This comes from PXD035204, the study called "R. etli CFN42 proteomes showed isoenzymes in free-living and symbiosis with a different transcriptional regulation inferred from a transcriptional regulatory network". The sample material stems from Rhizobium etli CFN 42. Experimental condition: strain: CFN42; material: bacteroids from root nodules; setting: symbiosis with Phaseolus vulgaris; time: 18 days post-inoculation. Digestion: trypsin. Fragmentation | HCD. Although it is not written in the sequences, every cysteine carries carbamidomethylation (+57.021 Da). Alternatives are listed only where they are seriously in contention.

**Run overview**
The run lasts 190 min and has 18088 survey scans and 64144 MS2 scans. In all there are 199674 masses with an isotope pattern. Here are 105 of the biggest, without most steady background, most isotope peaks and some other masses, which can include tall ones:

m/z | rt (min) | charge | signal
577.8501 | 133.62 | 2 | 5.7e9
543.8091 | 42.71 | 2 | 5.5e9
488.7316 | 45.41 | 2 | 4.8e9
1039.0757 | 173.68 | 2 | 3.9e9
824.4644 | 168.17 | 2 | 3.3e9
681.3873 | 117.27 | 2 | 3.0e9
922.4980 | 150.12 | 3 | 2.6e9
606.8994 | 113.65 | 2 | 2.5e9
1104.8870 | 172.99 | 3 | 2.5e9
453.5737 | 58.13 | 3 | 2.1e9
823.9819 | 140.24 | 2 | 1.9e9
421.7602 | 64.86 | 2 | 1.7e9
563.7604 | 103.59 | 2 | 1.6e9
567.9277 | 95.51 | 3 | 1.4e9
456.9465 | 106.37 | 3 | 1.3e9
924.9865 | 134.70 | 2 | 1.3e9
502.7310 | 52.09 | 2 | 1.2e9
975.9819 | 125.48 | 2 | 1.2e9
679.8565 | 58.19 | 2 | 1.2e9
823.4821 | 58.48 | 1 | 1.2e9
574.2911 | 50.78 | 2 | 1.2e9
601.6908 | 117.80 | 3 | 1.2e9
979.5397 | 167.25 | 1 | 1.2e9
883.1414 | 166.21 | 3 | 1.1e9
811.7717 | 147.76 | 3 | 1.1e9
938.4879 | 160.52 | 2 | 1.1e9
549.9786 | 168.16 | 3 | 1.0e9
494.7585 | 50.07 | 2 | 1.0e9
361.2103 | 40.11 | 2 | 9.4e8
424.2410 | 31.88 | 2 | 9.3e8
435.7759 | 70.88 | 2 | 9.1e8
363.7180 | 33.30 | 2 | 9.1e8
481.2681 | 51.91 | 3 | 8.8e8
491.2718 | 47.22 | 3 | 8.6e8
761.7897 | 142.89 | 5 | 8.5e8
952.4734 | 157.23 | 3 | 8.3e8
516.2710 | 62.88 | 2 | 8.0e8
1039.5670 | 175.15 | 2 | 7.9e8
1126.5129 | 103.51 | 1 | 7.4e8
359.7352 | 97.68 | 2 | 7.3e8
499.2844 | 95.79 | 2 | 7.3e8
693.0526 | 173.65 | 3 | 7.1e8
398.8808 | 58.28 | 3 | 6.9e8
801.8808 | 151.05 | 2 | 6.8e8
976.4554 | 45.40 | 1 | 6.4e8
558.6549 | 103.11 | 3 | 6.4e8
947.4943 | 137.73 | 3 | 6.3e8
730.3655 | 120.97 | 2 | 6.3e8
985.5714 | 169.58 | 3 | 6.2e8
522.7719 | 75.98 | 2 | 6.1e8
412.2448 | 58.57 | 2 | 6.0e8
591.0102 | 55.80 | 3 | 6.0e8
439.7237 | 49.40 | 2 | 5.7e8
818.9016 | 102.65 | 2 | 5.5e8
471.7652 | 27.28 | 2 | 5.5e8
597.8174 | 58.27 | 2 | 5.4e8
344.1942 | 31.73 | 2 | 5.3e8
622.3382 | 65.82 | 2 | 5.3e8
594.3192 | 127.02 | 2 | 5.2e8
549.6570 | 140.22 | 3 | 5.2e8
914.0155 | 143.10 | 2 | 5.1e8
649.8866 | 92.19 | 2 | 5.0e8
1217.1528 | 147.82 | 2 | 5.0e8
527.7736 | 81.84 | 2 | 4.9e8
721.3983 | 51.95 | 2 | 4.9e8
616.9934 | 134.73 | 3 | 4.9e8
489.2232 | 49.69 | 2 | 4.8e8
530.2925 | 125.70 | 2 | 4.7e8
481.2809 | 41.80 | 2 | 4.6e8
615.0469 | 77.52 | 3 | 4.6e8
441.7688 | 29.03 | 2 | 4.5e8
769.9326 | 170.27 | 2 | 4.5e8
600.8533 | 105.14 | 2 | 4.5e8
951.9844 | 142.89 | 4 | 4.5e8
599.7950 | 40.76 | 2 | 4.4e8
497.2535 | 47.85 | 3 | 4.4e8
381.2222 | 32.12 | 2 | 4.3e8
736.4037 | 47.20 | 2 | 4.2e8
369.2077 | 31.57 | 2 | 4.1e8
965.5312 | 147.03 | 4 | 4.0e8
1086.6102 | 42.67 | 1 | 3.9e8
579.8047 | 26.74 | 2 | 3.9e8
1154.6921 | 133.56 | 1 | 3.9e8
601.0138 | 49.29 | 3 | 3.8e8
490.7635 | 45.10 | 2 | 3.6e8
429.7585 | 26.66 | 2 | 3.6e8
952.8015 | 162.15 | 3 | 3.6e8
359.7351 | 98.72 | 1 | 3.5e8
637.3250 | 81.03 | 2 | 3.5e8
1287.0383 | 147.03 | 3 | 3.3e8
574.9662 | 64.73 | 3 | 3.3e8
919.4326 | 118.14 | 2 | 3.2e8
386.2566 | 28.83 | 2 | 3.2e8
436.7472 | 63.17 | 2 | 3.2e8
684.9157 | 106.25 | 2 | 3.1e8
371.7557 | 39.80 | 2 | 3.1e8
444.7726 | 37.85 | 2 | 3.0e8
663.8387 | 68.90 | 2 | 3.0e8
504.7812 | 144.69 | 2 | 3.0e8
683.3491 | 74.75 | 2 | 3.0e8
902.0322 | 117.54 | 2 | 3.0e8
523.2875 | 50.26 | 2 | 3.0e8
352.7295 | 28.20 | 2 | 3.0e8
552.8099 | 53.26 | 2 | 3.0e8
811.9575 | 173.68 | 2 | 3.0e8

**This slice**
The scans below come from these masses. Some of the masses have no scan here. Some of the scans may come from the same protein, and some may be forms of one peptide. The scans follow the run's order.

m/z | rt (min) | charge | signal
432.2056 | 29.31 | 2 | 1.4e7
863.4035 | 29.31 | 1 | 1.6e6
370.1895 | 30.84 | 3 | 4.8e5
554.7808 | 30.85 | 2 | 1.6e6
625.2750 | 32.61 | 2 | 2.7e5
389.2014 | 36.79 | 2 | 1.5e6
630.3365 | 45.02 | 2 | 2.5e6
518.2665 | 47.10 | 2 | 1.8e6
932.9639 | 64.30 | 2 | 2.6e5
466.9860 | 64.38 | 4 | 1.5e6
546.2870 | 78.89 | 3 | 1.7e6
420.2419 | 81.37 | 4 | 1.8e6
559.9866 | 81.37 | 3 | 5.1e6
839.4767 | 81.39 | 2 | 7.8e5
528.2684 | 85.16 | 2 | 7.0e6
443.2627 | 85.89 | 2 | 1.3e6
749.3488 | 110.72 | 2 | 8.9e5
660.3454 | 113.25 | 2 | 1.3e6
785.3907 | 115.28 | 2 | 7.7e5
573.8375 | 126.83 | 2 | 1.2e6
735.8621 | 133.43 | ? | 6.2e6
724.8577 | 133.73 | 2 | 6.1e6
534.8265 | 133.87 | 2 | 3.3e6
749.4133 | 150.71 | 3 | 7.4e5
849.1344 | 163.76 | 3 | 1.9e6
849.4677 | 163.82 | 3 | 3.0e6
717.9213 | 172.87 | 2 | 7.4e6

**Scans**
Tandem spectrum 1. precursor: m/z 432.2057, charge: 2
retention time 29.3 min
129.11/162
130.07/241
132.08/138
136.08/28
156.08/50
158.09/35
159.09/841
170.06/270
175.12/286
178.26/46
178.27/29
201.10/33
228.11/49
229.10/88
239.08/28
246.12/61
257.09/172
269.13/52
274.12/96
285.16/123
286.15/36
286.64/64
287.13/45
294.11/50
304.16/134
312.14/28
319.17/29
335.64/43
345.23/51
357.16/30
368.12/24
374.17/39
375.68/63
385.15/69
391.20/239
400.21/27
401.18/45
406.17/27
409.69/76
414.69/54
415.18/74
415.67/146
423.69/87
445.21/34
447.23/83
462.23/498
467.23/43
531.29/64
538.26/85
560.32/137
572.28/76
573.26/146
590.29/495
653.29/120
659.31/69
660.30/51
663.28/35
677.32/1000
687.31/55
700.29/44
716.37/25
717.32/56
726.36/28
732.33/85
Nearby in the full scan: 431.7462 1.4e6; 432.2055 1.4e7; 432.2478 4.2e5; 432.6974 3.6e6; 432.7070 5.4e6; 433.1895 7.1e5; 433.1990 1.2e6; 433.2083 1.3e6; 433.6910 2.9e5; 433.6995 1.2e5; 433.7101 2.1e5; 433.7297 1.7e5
Ions assigned: y1 +R (175.12), y2 +E (304.16), y3 +S (391.20), y4 +A (462.23), y5 +Q (590.29), y6 +S (677.32), b2 +WS (274.12), y1-NH3 (158.09), y2-H2O (286.15), y2-NH3 (287.13), y3-NH3 (374.17), y4-NH3 (445.21), y5-H2O (572.28), y5-NH3 (573.26), y5-H2O^2 (286.64), y6-H2O (659.31), y6-NH3 (660.30), b3-NH3 (385.15), a2 (246.12), prec-NH3^2 (423.69), immonium W (159.09)
Proposed peptide: WSQASER (high)
Source protein: Protein-methionine-sulfoxide reductase catalytic subunit MsrP (msrP, Q2K9I8)

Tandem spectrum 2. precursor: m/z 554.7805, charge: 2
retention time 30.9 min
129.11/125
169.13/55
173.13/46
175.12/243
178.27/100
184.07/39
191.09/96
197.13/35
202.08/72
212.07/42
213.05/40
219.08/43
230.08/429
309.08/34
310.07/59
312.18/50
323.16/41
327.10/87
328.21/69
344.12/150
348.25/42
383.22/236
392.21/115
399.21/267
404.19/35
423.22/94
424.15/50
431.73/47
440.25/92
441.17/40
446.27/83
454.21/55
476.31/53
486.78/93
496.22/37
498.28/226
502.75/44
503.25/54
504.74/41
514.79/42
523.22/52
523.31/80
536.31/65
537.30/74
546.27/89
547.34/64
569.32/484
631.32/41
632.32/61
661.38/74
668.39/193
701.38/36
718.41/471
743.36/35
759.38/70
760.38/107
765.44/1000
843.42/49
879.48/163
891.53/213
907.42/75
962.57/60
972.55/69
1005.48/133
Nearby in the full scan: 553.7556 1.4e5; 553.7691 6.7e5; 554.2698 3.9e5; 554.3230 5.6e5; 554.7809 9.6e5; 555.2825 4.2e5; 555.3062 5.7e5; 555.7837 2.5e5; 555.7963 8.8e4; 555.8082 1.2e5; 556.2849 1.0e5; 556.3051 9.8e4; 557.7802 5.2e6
Ions assigned: y1 +R (175.12), y2 +H (312.18), y3 +S (399.21), y4 +V (498.28), y5 +A (569.32), y6 +V (668.39), y7 +P (765.44), y7^2 (383.22), y8 +N (879.48), y8^2 (440.25), b2 +ND (230.08), b3 +N (344.12), b4 +P (441.17), y8-NH3^2 (431.73), b2-H2O (212.07), b2-NH3 (213.05), b3-NH3 (327.10), b4-NH3 (424.15), b5-NH3 (523.22), a2 (202.08), prec-NH3^2 (546.27), int PV-CO (169.13), int PV (197.13)
Proposed peptide: NDNPVAVSHR (high)
Source protein: Probable adenylate cyclase (Possibly two-component response regulator) protein (RHE_CH02136, Q2K8B6)

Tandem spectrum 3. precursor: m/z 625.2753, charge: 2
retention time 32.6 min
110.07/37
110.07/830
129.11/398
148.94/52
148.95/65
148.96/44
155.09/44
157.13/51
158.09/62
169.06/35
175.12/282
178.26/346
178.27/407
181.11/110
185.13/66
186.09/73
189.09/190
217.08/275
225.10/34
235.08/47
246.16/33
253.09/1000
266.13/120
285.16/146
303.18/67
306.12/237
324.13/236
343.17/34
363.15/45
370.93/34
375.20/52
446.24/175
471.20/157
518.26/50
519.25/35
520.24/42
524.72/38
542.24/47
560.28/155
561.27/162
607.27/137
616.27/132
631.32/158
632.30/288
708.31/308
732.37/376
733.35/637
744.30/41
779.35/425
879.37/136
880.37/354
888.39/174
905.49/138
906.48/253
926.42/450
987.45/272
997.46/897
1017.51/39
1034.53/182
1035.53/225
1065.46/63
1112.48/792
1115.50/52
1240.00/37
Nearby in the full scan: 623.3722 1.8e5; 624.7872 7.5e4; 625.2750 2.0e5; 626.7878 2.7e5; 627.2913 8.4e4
Ions assigned: y1 +R (175.12), y5 (607.27), y6 +T (708.31), y7 +A (779.35), y8 +F (926.42), y9 +A (997.46), y10 +D (1112.48), b2 +HD (253.09), b3 +A (324.13), b4 +F (471.20), b5 +A (542.24), y1-NH3 (158.09), b2-H2O (235.08), b3-H2O (306.12), a2 (225.10), prec-H2O^2 (616.27), immonium H (110.07)
Proposed peptide: HDAFATACNSR (high)
Source protein: Probable aminomethyltransferase protein (RHE_PE00406, Q2K145)

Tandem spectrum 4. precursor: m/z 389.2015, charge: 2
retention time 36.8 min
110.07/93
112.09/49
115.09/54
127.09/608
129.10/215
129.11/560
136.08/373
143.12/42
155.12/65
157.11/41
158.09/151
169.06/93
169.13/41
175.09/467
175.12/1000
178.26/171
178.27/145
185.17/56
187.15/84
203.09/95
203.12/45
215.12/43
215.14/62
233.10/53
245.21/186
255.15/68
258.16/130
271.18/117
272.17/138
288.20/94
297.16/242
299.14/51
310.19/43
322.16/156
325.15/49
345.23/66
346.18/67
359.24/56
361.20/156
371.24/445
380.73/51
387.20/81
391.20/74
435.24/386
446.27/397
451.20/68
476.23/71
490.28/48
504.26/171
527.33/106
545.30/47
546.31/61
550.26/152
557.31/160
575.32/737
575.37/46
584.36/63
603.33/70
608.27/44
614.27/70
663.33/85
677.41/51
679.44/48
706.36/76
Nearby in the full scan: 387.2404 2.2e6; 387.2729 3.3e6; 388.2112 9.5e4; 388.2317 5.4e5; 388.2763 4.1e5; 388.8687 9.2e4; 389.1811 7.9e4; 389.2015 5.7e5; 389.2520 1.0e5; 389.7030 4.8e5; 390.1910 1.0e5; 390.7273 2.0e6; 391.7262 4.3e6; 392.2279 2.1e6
Ions assigned: y1 +R (175.12), y2 +I (288.20), y3 +A (359.24), y4 +S (446.27), y5 +E (575.32), y6 +M (706.36), b2 +AM (203.09), y1-H2O (157.11), y1-NH3 (158.09), y2-NH3 (271.18), y5-H2O (557.31), a2 (175.09), immonium R-NH3 (112.09)
Proposed peptide: AMESAIR (high)
Source protein: Probable transcriptional regulator protein, TetR family (RHE_CH00526, Q2KCU2)

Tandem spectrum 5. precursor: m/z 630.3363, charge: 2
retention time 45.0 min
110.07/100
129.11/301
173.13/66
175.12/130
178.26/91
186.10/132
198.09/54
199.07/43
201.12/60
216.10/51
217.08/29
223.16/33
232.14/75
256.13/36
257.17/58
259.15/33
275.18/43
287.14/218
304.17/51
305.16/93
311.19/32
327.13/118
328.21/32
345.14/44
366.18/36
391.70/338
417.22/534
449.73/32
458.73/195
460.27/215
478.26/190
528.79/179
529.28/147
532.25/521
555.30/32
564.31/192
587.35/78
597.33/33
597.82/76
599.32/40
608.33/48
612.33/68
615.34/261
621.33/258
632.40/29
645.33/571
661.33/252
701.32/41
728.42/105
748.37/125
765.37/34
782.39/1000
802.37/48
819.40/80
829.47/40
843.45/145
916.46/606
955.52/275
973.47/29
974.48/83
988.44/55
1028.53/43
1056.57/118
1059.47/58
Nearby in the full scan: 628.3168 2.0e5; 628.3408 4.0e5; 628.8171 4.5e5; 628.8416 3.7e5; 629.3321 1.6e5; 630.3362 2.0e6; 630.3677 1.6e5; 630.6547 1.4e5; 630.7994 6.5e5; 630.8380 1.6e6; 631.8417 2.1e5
Ions assigned: nothing assigned
Proposed peptide: no confident match

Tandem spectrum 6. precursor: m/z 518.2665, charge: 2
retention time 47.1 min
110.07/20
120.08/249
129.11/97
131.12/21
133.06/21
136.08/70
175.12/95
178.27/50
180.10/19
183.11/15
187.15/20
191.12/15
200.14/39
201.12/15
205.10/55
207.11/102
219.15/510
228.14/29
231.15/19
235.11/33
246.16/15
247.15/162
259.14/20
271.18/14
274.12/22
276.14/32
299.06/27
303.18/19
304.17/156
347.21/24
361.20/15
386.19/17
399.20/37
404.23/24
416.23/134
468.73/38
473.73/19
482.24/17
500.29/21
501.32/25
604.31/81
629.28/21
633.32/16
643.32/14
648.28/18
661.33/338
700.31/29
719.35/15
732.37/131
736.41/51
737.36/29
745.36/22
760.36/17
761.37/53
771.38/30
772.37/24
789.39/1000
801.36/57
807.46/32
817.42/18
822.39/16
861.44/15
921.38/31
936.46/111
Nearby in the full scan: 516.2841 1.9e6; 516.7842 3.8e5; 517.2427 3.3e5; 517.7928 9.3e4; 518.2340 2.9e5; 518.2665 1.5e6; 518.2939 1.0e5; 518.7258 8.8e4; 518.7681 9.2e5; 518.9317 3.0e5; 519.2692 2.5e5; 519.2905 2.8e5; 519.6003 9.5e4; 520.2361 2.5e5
Ions assigned: y1 +R (175.12), y4 +PGS (416.23), y5^2 +T (259.14), y6 +S (604.31), y7 +G (661.33), y8 +A (732.37), y9 +G (789.39), y10 +F (936.46), y10^2 (468.73), b2 +VF (247.15), b3 +G (304.17), y4-NH3 (399.20), y7-H2O (643.32), y9-H2O (771.38), y9-H2O^2 (386.19), a2 (219.15), int FG (205.10), int FGA (276.14), immonium F (120.08)
Proposed peptide: VFGAGSTPGSR (high)
Source protein: Probable aminomethyltransferase protein (RHE_PE00406, Q2K145)

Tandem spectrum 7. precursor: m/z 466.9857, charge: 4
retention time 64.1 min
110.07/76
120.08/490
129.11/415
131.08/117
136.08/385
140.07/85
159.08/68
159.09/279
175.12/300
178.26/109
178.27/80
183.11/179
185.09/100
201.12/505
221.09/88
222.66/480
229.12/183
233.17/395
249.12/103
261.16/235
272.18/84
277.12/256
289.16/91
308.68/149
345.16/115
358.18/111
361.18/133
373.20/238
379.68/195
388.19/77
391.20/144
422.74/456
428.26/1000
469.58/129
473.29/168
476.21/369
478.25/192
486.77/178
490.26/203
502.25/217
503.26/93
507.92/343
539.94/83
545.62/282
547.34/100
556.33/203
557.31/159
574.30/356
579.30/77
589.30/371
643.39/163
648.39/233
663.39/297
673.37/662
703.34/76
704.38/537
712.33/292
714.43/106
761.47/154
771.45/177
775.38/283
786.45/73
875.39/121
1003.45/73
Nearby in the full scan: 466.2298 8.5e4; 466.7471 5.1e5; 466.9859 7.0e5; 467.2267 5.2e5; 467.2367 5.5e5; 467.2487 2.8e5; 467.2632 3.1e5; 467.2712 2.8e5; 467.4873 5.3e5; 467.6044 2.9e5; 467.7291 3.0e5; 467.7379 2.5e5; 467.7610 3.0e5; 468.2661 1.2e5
Ions assigned: y1 +R (175.12), y3^2 +LR (222.66), y5^2 +GD (308.68), y6^2 +E (373.20), y7^2 +V (422.74), y8^2 +Q (486.77), y11^3 +RDY (469.58), y12^3 +D (507.92), y13^3 +I (545.62), y14^3 +T (579.30), y8-NH3^2 (478.25), b6-H2O (712.33), b7-H2O (875.39), b8-H2O (1003.45), immonium Y (136.08)
Proposed peptide: ETIDRDYQVEGDLRR (high)
Source protein: Small ribosomal subunit protein uS13 (rpsM, Q2K9J4)

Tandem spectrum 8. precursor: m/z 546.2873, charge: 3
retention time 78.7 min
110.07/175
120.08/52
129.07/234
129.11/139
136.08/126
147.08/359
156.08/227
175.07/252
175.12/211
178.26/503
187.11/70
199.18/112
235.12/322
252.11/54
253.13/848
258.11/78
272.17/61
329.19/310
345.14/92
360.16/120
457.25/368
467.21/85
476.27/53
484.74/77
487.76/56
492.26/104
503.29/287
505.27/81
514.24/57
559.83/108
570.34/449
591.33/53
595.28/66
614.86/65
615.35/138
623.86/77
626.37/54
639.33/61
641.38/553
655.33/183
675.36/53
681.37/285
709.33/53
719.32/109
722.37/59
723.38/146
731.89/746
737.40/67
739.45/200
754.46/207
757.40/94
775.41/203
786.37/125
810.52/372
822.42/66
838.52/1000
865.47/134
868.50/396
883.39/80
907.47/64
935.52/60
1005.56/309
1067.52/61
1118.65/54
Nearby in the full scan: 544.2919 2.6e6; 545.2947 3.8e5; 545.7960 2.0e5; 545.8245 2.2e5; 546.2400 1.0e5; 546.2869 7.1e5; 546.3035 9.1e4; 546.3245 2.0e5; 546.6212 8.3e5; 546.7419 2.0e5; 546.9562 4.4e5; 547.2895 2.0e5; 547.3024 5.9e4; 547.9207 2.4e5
Ions assigned: y1 +R (175.12), y2 +P (272.17), y3 +G (329.19), y4 +Q (457.25), y5 +L (570.34), y6 +A (641.38), y7 +I (754.46), y8 +N (868.50), y9 +H (1005.56), y9^2 (503.29), y10 +L (1118.65), y10^2 (559.83), y11^2 +Q (623.86), y12^2 +D (681.37), y13^2 +T (731.89), y14^2 +S (775.41), b2 +SS (175.07), b8 (883.39), b10 +IA (1067.52), y11-NH3^2 (615.35), y13-NH3^2 (723.38), b3-H2O (258.11), a2 (147.08), int HN (252.11), int TDQ (345.14), immonium H (110.07)
Proposed peptide: SSTDQLHNIALQGPR (high)
Source protein: Probable aminomethyltransferase protein (RHE_PE00406, Q2K145)

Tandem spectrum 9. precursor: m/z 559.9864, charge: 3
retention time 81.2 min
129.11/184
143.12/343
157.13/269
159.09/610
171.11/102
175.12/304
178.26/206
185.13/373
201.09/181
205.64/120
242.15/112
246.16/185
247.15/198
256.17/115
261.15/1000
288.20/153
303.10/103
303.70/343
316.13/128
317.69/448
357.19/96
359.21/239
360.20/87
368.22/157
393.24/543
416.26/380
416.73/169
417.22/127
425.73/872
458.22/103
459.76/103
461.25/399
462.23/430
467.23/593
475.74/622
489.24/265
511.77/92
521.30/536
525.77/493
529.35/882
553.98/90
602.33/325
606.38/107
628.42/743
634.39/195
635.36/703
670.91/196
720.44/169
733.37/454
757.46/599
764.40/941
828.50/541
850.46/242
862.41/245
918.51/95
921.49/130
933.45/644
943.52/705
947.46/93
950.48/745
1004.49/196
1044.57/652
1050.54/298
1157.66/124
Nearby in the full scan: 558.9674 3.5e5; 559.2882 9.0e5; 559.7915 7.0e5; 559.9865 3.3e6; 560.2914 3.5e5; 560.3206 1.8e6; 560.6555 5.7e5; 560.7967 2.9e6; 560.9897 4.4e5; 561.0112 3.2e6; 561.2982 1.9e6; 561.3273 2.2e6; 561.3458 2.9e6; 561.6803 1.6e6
Ions assigned: y1 +R (175.12), y2 +I (288.20), y3 +Q (416.26), y4 +L (529.35), y5 +V (628.42), y6 +E (757.46), y7 +A (828.50), y8 +D (943.52), y9 +T (1044.57), y10 +L (1157.66), b3 +RVH (393.24), b4 +Q (521.30), b4^2 (261.15), b5 +L (634.39), b5^2 (317.69), b6^2 +T (368.22), b7 +D (850.46), b7^2 (425.73), b8 +A (921.49), b8^2 (461.25), b9 +E (1050.54), b9^2 (525.77), b6-H2O^2 (359.21), b7-H2O^2 (416.73), b7-NH3^2 (417.22), a5 (606.38), prec-H2O^3 (553.98), int AE (201.09), int QL (242.15), int QLTD (458.22)
Proposed peptide: RVHQLTDAEVLQIR (high)
Source protein: Small ribosomal subunit protein uS13 (rpsM, Q2K9J4)
Probably mixed in: LAAEMLENAR, charge 2, m/z 559.29; its peaks: b2 (185.13), y2 (246.16), b3 (256.17), y3 (360.20), y4 (489.24), y5 (602.33), y6 (733.37), y7 (862.41), y8 (933.45), y9 (1004.49)

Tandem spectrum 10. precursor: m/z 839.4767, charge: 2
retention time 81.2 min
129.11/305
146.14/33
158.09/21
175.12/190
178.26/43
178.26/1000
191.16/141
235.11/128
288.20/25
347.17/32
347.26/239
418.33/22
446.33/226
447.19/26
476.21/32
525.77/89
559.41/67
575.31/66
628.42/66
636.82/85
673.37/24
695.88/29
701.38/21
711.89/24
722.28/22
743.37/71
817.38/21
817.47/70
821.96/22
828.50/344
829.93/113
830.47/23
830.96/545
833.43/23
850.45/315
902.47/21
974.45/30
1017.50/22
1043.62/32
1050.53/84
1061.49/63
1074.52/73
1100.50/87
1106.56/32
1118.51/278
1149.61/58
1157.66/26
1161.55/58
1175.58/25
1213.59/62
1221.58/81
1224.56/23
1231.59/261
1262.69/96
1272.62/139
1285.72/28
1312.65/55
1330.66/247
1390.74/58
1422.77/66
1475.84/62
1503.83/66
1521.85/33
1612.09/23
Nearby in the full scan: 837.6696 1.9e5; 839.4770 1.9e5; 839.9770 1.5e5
The same neutral mass as scan 9, at another charge and at about the same time. Recurring here: scan 9's b7, b9, b9^2, y1, y2, y5, y7 and y10.
Ions assigned: y1 +R (175.12), y2 +I (288.20), y5 +VLQ (628.42), y7 +AE (828.50), y10 +LTD (1157.66), y11 +Q (1285.72), y12 +H (1422.77), y12^2 (711.89), y13 +V (1521.85), b7 (850.45), b9 +AE (1050.53), b9^2 (525.77), b10 +V (1149.61), b10^2 (575.31), b11 +L (1262.69), b12 +Q (1390.74), b12^2 (695.88), b13 +I (1503.83), y1-NH3 (158.09), b7-NH3 (833.43), a13 (1475.84), prec-H2O^2 (830.47), prec-NH3^2 (830.96)
Proposed peptide: RVHQLTDAEVLQIR (high)
Source protein: Small ribosomal subunit protein uS13 (rpsM, Q2K9J4)

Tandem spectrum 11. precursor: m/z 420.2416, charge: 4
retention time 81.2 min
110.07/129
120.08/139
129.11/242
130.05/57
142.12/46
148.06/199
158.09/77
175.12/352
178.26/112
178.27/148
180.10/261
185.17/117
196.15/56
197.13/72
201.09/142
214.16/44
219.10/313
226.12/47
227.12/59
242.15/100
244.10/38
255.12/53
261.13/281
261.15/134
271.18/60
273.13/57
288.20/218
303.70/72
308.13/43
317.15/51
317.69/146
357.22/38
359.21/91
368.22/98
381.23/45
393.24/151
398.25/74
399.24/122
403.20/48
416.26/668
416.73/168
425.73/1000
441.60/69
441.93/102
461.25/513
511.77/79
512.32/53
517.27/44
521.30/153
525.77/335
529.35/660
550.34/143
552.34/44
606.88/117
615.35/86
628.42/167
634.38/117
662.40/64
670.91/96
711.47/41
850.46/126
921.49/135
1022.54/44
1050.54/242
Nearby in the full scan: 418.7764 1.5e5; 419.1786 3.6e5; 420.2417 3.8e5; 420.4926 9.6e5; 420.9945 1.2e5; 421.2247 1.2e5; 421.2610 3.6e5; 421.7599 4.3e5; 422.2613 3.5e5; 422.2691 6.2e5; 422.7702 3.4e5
Same neutral mass as scan 9, in a different charge state and at about the same time. Recurring here: that scan's b8^2, b9, b9^2, y1, y2, y3, y4 and y5.
Ions assigned: y1 +R (175.12), y2 +I (288.20), y3 +Q (416.26), y4 +L (529.35), y5 +V (628.42), b3 +RVH (393.24), b4 +Q (521.30), b4^2 (261.15), b5 +L (634.38), b5^2 (317.69), b6^2 +T (368.22), b7 +D (850.46), b7^2 (425.73), b8 +A (921.49), b8^2 (461.25), b9 +E (1050.54), b9^2 (525.77), y1-NH3 (158.09), y2-NH3 (271.18), y3-H2O (398.25), y3-NH3 (399.24), y4-NH3 (512.32), b6-H2O^2 (359.21), b7-H2O^2 (416.73), a9 (1022.54), int AE (201.09), int QL-CO (214.16), int QL (242.15), immonium H (110.07)
Proposed peptide: RVHQLTDAEVLQIR (high)
Source protein: Small ribosomal subunit protein uS13 (rpsM, Q2K9J4)

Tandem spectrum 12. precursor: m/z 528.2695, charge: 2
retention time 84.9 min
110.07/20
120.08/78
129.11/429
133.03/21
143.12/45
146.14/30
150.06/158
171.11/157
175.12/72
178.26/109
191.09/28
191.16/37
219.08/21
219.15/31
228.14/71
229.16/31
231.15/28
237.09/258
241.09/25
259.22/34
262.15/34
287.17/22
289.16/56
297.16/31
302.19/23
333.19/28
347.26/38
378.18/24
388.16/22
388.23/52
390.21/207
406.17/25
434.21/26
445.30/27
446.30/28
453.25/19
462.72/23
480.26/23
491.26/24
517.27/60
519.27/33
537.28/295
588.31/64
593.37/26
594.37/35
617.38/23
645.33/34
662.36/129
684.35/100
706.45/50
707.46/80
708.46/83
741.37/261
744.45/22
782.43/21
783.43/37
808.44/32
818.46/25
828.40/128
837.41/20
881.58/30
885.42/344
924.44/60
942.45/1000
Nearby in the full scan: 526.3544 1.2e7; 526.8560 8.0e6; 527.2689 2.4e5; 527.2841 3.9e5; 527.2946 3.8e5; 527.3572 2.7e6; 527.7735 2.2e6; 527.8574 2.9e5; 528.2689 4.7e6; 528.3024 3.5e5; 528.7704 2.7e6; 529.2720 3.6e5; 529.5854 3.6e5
Ions assigned: y1 +R (175.12), y2 +S (262.15), y3 +A (333.19), y4 +G (390.21), y5 +F (537.28), y6 +F (684.35), y7 +G (741.37), y8 +S (828.40), y9 +G (885.42), y10 +G (942.45), b2 +IG (171.11), b3 +G (228.14), y9-H2O^2 (434.21), y10-H2O (924.44), y10-H2O^2 (462.72), b4-H2O (297.16), a2 (143.12), immonium F (120.08)
Proposed peptide: IGGSGFFGASR (high)
Source protein: Protein-methionine-sulfoxide reductase catalytic subunit MsrP (msrP, Q2K9I8)

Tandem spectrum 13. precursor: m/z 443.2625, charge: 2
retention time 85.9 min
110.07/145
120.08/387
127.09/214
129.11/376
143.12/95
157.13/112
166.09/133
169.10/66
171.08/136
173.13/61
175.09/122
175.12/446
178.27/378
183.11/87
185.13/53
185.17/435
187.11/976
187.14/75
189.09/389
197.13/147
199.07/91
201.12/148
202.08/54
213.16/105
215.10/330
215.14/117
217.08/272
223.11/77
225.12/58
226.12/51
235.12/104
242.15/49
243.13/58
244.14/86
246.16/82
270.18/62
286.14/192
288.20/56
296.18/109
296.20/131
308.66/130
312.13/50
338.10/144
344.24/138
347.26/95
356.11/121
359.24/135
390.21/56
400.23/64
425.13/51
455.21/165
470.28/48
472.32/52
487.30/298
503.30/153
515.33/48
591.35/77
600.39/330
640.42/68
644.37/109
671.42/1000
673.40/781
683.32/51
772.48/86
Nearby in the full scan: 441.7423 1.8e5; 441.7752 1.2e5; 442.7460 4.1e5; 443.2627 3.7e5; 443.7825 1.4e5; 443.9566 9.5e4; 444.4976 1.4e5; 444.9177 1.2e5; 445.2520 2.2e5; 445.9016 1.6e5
Ions assigned: y1 +R (175.12), y2 +A (246.16), y3 +L (359.24), y4 +Q (487.30), y5 +L (600.39), y6 +A (671.42), b2 +DV (215.10), b3 +A (286.14), y4-NH3 (470.28), a2 (187.11)
Proposed peptide: DVALQLAR (high)
Source protein: Probable adenylate cyclase (Possibly two-component response regulator) protein (RHE_CH02136, Q2K8B6)

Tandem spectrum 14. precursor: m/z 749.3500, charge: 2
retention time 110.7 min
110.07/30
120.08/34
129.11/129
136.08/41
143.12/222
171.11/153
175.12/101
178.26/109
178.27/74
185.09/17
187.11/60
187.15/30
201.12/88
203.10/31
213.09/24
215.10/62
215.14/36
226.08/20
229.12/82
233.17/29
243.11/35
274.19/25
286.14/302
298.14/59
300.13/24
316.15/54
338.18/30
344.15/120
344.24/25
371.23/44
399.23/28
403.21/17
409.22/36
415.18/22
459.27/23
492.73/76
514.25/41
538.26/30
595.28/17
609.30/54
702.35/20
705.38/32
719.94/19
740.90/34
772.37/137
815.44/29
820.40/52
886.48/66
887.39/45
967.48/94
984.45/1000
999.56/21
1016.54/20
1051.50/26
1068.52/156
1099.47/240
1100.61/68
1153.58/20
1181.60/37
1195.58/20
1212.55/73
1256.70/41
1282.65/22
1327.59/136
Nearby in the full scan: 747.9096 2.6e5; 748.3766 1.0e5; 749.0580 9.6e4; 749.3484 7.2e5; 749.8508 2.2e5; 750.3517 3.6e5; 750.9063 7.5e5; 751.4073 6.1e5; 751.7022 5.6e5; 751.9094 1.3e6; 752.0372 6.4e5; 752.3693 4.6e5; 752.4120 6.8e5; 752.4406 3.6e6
Ions assigned: y1 +R (175.12), y2 +Y (338.18), y3 +A (409.22), y4 +E (538.26), y5 +A (609.30), y6 +Y (772.37), y7 +D (887.39), y8 +P (984.45), y8^2 (492.73), y9 +D (1099.47), y10 +L (1212.55), y11 +D (1327.59), b2 +AV (171.11), b3 +D (286.14), b4 +L (399.23), b5 +D (514.25), a2 (143.12), a4 (371.23), int DP-CO (185.09), int VD-CO (187.11), int DL-CO (201.12), int DP (213.09), int VD (215.10), int DL (229.12), int DLD (344.15), immonium Y (136.08)
Proposed peptide: AVDLDPDYAEAYR (high)
Source protein: Probable adenylate cyclase (Possibly two-component response regulator) protein (RHE_CH02136, Q2K8B6)

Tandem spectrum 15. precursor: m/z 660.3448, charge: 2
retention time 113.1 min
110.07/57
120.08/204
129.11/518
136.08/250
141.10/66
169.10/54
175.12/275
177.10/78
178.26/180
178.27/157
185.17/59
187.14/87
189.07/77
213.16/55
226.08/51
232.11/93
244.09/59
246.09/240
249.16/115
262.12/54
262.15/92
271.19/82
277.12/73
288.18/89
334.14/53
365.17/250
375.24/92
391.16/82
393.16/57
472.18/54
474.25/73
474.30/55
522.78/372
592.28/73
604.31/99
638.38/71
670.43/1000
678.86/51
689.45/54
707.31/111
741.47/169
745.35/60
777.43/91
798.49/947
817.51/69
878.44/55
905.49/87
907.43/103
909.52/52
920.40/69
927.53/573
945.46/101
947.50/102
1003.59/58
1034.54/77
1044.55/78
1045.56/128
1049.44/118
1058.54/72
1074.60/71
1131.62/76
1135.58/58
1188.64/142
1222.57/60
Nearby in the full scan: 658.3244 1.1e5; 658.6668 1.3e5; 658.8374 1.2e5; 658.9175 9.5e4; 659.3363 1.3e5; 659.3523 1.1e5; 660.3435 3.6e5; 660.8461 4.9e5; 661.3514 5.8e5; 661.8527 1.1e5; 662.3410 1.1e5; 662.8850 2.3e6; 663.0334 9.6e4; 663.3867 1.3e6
Ions assigned: y1 +R (175.12), y2 +S (262.15), y3 +I (375.24), y4 +V (474.30), y6 +PV (670.43), y7 +A (741.47), y8 +G (798.49), y9 +E (927.53), y10 +F (1074.60), y11 +G (1131.62), y12 +G (1188.64), b2 +MG (189.07), b3 +G (246.09), b4 +F (393.16), b10 (945.46), b11 +I (1058.54), y9-H2O (909.52), a4 (365.17), int AP-CO (141.10), int AP (169.10), int VI-CO (185.17), int VI (213.16), int GGF (262.12), int FE (277.12), int GFE (334.14), int GGFE (391.16), immonium F (120.08)
Proposed peptide: MGGFEGAPVVISR (high)
Source protein: Probable aminomethyltransferase protein (RHE_PE00406, Q2K145)

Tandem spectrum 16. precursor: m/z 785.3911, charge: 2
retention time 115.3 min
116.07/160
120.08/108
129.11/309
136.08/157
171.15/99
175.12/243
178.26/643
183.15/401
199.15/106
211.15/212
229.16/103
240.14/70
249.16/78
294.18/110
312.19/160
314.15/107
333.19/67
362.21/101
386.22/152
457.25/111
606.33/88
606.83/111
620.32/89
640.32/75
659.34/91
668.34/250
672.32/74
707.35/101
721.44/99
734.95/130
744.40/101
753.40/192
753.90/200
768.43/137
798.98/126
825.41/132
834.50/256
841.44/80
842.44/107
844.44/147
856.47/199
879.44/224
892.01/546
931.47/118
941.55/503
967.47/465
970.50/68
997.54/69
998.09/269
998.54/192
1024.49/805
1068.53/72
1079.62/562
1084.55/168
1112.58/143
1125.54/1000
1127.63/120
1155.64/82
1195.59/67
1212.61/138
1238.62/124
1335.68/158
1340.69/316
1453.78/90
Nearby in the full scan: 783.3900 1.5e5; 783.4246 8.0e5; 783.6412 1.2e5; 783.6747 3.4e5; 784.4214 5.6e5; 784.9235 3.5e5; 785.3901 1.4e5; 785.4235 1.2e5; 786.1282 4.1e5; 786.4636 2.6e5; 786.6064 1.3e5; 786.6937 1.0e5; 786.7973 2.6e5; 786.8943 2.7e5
Ions assigned: y1 +R (175.12), y3 +PN (386.22), y4 +A (457.25), y5 +Y (620.32), y6 +S (707.35), y8 +PY (967.47), y9 +G (1024.49), y10 +T (1125.54), y11 +I (1238.62), y12 +P (1335.68), y12^2 (668.34), y12-H2O^2 (659.34), b3-H2O (314.15), int PIT-H2O (294.18), int PIT (312.19), immonium F (120.08), immonium Y (136.08)
Proposed peptide: FSPITGPYSYAPNR (high)
Source protein: Hypothetical conserved protein (RHE_CH01553, Q2K9Y1)

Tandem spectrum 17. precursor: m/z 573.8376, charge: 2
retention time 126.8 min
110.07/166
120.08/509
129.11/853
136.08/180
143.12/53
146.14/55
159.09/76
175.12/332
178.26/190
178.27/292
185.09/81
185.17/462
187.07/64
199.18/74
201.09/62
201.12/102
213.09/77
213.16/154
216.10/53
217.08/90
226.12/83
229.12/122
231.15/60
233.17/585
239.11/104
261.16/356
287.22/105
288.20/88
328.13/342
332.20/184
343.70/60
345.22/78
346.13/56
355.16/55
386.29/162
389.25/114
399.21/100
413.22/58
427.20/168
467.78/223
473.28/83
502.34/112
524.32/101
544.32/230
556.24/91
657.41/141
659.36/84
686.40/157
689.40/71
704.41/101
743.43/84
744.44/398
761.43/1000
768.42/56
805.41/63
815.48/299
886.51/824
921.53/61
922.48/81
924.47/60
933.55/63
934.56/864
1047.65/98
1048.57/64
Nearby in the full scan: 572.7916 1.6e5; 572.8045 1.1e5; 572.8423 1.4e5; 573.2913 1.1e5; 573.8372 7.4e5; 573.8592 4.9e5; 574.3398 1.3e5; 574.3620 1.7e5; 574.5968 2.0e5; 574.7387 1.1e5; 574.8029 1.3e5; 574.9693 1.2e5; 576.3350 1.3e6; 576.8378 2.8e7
Ions assigned: y1 +R (175.12), y3 +LG (345.22), y4 +Q (473.28), y5 +A (544.32), y6 +L (657.41), y7 +S (744.44), y8 +A (815.48), y9 +A (886.51), b2 +FL (261.16), b3 +A (332.20), a2 (233.17), immonium F (120.08)
Proposed peptide: FLAASLAQLGR (high)
Source protein: Probable adenylate cyclase (Possibly two-component response regulator) protein (RHE_CH02136, Q2K8B6)

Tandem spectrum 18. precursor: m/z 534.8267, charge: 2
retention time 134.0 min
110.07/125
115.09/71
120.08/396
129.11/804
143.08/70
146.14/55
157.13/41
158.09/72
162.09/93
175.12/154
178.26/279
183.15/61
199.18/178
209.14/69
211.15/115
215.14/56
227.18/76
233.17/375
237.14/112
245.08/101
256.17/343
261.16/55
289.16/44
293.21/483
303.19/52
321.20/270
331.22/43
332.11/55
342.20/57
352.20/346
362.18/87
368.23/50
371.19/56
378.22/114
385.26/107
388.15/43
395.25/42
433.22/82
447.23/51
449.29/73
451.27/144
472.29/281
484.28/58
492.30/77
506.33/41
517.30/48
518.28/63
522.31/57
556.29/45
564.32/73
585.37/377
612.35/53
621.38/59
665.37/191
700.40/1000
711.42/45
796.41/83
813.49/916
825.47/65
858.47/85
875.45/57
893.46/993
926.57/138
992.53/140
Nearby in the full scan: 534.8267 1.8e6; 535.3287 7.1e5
Ions assigned: y1 +R (175.12), y3 +PL (385.26), y4 +S (472.29), y5 +L (585.37), y6 +D (700.40), y7 +I (813.49), y8 +I (926.57), b2 +AA (143.08), b3 +I (256.17), b5 +ID (484.28), y1-NH3 (158.09), y3-NH3 (368.23), a2 (115.09), int IID (342.20)
Proposed peptide: AAIIDLSPLR (high)
Source protein: Probable aminomethyltransferase protein (RHE_PE00406, Q2K145)

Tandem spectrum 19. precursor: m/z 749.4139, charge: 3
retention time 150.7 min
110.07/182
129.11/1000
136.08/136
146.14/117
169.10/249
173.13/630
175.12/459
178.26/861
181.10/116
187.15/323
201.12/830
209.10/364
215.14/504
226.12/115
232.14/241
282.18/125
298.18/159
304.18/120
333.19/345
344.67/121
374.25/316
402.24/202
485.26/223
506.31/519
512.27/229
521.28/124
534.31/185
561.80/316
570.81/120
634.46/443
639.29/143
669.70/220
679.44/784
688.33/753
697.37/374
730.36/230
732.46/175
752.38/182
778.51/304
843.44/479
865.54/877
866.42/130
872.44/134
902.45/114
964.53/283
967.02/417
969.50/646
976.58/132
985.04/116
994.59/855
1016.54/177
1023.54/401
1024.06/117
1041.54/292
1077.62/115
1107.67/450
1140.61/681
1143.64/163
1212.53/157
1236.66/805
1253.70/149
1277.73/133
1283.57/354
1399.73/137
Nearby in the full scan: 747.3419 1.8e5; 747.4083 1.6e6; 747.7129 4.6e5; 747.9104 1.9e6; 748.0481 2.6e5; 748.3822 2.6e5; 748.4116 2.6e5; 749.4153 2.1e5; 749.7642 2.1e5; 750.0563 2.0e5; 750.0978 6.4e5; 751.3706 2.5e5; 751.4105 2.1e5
Ions assigned: y1 +R (175.12), y6 (688.33), y6^2 (344.67), y9 +PAL (969.50), y9^2 (485.26), y12 +PGI (1236.66), y13 +Y (1399.73), y18^2 (967.02), b2 +TV (201.12), b12 (1277.73), a2 (173.13), int IPA (282.18), int IPS (298.18), int PSLVH (534.31), int PSLVHY (697.37), immonium H (110.07), immonium Y (136.08)
Proposed peptide: TVIPSLVHYPGIPALPEGTER (fairly high)
Source protein: Probable aminomethyltransferase protein (RHE_PE00406, Q2K145)

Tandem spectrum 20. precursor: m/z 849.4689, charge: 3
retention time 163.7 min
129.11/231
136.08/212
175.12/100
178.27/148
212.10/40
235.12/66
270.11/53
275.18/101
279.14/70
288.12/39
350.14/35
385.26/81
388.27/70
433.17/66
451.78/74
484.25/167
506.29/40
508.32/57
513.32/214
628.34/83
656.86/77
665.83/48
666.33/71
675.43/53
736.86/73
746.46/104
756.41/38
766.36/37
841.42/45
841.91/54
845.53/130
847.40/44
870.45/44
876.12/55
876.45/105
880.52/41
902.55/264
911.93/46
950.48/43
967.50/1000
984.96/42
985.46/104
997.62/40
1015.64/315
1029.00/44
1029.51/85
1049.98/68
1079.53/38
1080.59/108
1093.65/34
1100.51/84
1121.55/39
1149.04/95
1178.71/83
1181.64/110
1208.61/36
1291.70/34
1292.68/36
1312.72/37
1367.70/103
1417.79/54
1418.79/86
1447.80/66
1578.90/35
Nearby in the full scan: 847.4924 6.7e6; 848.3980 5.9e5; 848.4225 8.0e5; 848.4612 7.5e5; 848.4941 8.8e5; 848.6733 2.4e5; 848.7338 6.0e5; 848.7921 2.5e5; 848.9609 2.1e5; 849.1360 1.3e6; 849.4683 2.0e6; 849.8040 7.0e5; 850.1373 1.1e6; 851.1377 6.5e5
Ions assigned: y1 +R (175.12), y3 +PI (385.26), y5 +GA (513.32), y6 +N[+0.9840] (628.34), y7 +Q (756.41), y8 +N (870.45), y9 +P (967.50), y9^2 (484.25), y10 +L (1080.59), y11 +T (1181.64), y13 +GE (1367.70), b2 +HP (235.12), b6 (675.43), b7 +A (746.46), b8 +V (845.53), b9 +G (902.55), b9^2 (451.78), b10 +L (1015.64), b10^2 (508.32), b15 (1578.90), y9-NH3 (950.48), b10-H2O (997.62), b14-H2O (1447.80), int PN (212.10), int GET-H2O (270.11), int GET (288.12), int YGE (350.14), immonium Y (136.08)
Proposed peptide: HPLTLLAVGLYGETLPNQN[+0.9840]GAPIR as its M+1 isotope (fairly high)
Source protein: Protein-methionine-sulfoxide reductase catalytic subunit MsrP (msrP, Q2K9I8)

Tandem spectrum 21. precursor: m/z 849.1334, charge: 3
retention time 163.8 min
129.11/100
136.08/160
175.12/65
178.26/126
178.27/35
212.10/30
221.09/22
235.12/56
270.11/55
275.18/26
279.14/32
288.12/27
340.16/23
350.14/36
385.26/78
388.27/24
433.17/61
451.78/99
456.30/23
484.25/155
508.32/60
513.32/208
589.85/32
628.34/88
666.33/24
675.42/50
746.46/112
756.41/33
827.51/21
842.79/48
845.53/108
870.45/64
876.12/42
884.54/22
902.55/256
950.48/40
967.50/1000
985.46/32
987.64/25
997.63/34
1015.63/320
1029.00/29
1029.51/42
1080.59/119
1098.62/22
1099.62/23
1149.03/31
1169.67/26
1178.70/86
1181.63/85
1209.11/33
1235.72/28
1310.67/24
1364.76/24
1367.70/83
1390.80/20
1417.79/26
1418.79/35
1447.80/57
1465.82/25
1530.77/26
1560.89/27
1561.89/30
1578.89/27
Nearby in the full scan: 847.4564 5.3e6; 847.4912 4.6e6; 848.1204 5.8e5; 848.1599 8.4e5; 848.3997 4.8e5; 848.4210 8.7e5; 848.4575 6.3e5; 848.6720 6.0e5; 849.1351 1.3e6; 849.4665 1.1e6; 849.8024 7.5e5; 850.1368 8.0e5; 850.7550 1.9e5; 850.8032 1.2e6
Ions assigned: y1 +R (175.12), y3 +PI (385.26), y4 +A (456.30), y5 +G (513.32), y6 +N[+0.9840] (628.34), y7 +Q (756.41), y8 +N (870.45), y9 +P (967.50), y9^2 (484.25), y10 +L (1080.59), y11 +T (1181.63), y12 +E (1310.67), y13 +G (1367.70), y14 +Y (1530.77), b2 +HP (235.12), b6 (675.42), b7 +A (746.46), b8 +V (845.53), b9 +G (902.55), b9^2 (451.78), b10 +L (1015.63), b10^2 (508.32), b11 +Y (1178.70), b11^2 (589.85), b12 +G (1235.72), b13 +E (1364.76), b14 +T (1465.82), b15 +L (1578.89), y9-NH3 (950.48), b8-H2O (827.51), b9-H2O (884.54), b10-H2O (997.63), b14-H2O (1447.80), b15-H2O (1560.89), a10 (987.64), int PN (212.10), int YG (221.09), int GET-H2O (270.11), int GET (288.12), int PNQ (340.16), int YGE (350.14), immonium Y (136.08), b15-H2O M+1 (1561.89)
Proposed peptide: HPLTLLAVGLYGETLPNQN[+0.9840]GAPIR (high)
Source protein: Protein-methionine-sulfoxide reductase catalytic subunit MsrP (msrP, Q2K9I8)

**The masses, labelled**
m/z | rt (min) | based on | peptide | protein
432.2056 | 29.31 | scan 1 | WSQASER | msrP
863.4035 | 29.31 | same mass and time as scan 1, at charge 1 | WSQASER | msrP
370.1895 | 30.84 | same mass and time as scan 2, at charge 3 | NDNPVAVSHR | Probable adenylate cyclase (Possibly two-component response regulator) protein (Q2K8B6)
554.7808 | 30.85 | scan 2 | NDNPVAVSHR | Probable adenylate cyclase (Possibly two-component response regulator) protein (Q2K8B6)
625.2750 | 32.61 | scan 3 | HDAFATACNSR | Probable aminomethyltransferase protein (Q2K145)
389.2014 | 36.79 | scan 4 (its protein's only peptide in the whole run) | AMESAIR | Probable transcriptional regulator protein, TetR family (Q2KCU2) (rests on one peptide)
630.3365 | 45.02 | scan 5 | unknown | -
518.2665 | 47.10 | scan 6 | VFGAGSTPGSR | Probable aminomethyltransferase protein (Q2K145)
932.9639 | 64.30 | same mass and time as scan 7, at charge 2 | ETIDRDYQVEGDLRR | rpsM
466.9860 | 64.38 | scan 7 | ETIDRDYQVEGDLRR | rpsM
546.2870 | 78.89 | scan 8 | SSTDQLHNIALQGPR | Probable aminomethyltransferase protein (Q2K145)
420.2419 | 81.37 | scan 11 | RVHQLTDAEVLQIR | rpsM
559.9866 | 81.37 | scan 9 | RVHQLTDAEVLQIR | rpsM
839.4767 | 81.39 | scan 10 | RVHQLTDAEVLQIR | rpsM
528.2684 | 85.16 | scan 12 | IGGSGFFGASR | msrP
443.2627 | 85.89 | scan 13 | DVALQLAR | Probable adenylate cyclase (Possibly two-component response regulator) protein (Q2K8B6)
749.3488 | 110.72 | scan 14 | AVDLDPDYAEAYR | Probable adenylate cyclase (Possibly two-component response regulator) protein (Q2K8B6)
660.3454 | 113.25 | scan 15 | MGGFEGAPVVISR | Probable aminomethyltransferase protein (Q2K145)
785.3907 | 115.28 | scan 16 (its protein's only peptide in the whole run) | FSPITGPYSYAPNR | Hypothetical conserved protein (Q2K9Y1) (rests on one peptide)
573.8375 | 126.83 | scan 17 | FLAASLAQLGR | Probable adenylate cyclase (Possibly two-component response regulator) protein (Q2K8B6)
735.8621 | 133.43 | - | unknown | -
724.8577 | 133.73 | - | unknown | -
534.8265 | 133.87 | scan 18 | AAIIDLSPLR | Probable aminomethyltransferase protein (Q2K145)
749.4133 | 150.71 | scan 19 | TVIPSLVHYPGIPALPEGTER | Probable aminomethyltransferase protein (Q2K145)
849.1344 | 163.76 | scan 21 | HPLTLLAVGLYGETLPNQN[+0.9840]GAPIR | msrP
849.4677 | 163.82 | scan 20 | HPLTLLAVGLYGETLPNQN[+0.9840]GAPIR as its M+1 isotope | msrP
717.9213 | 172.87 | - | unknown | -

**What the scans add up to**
- Scans 1, 12, 20 and 21: 3 peptides of Protein-methionine-sulfoxide reductase catalytic subunit MsrP (msrP, Q2K9I8). These scans cover residues 196-219, 271-277 and 279-289 of its 315 residues.
- Scans 2, 13, 14 and 17: 4 peptides of Probable adenylate cyclase (Possibly two-component response regulator) protein (RHE_CH02136, Q2K8B6). These scans cover residues 23-32, 287-299, 321-328 and 443-453 of its 502 residues.
- Scans 3, 6, 8, 15, 18 and 19: 6 peptides of Probable aminomethyltransferase protein (RHE_PE00406, Q2K145). These scans cover residues 13-33, 123-133, 280-290, 454-463, 546-560 and 591-603 of its 789 residues.
- Scans 7, 9, 10 and 11: 2 peptides of Small ribosomal subunit protein uS13 (rpsM, Q2K9J4). These scans cover residues 44-72 of its 122 residues.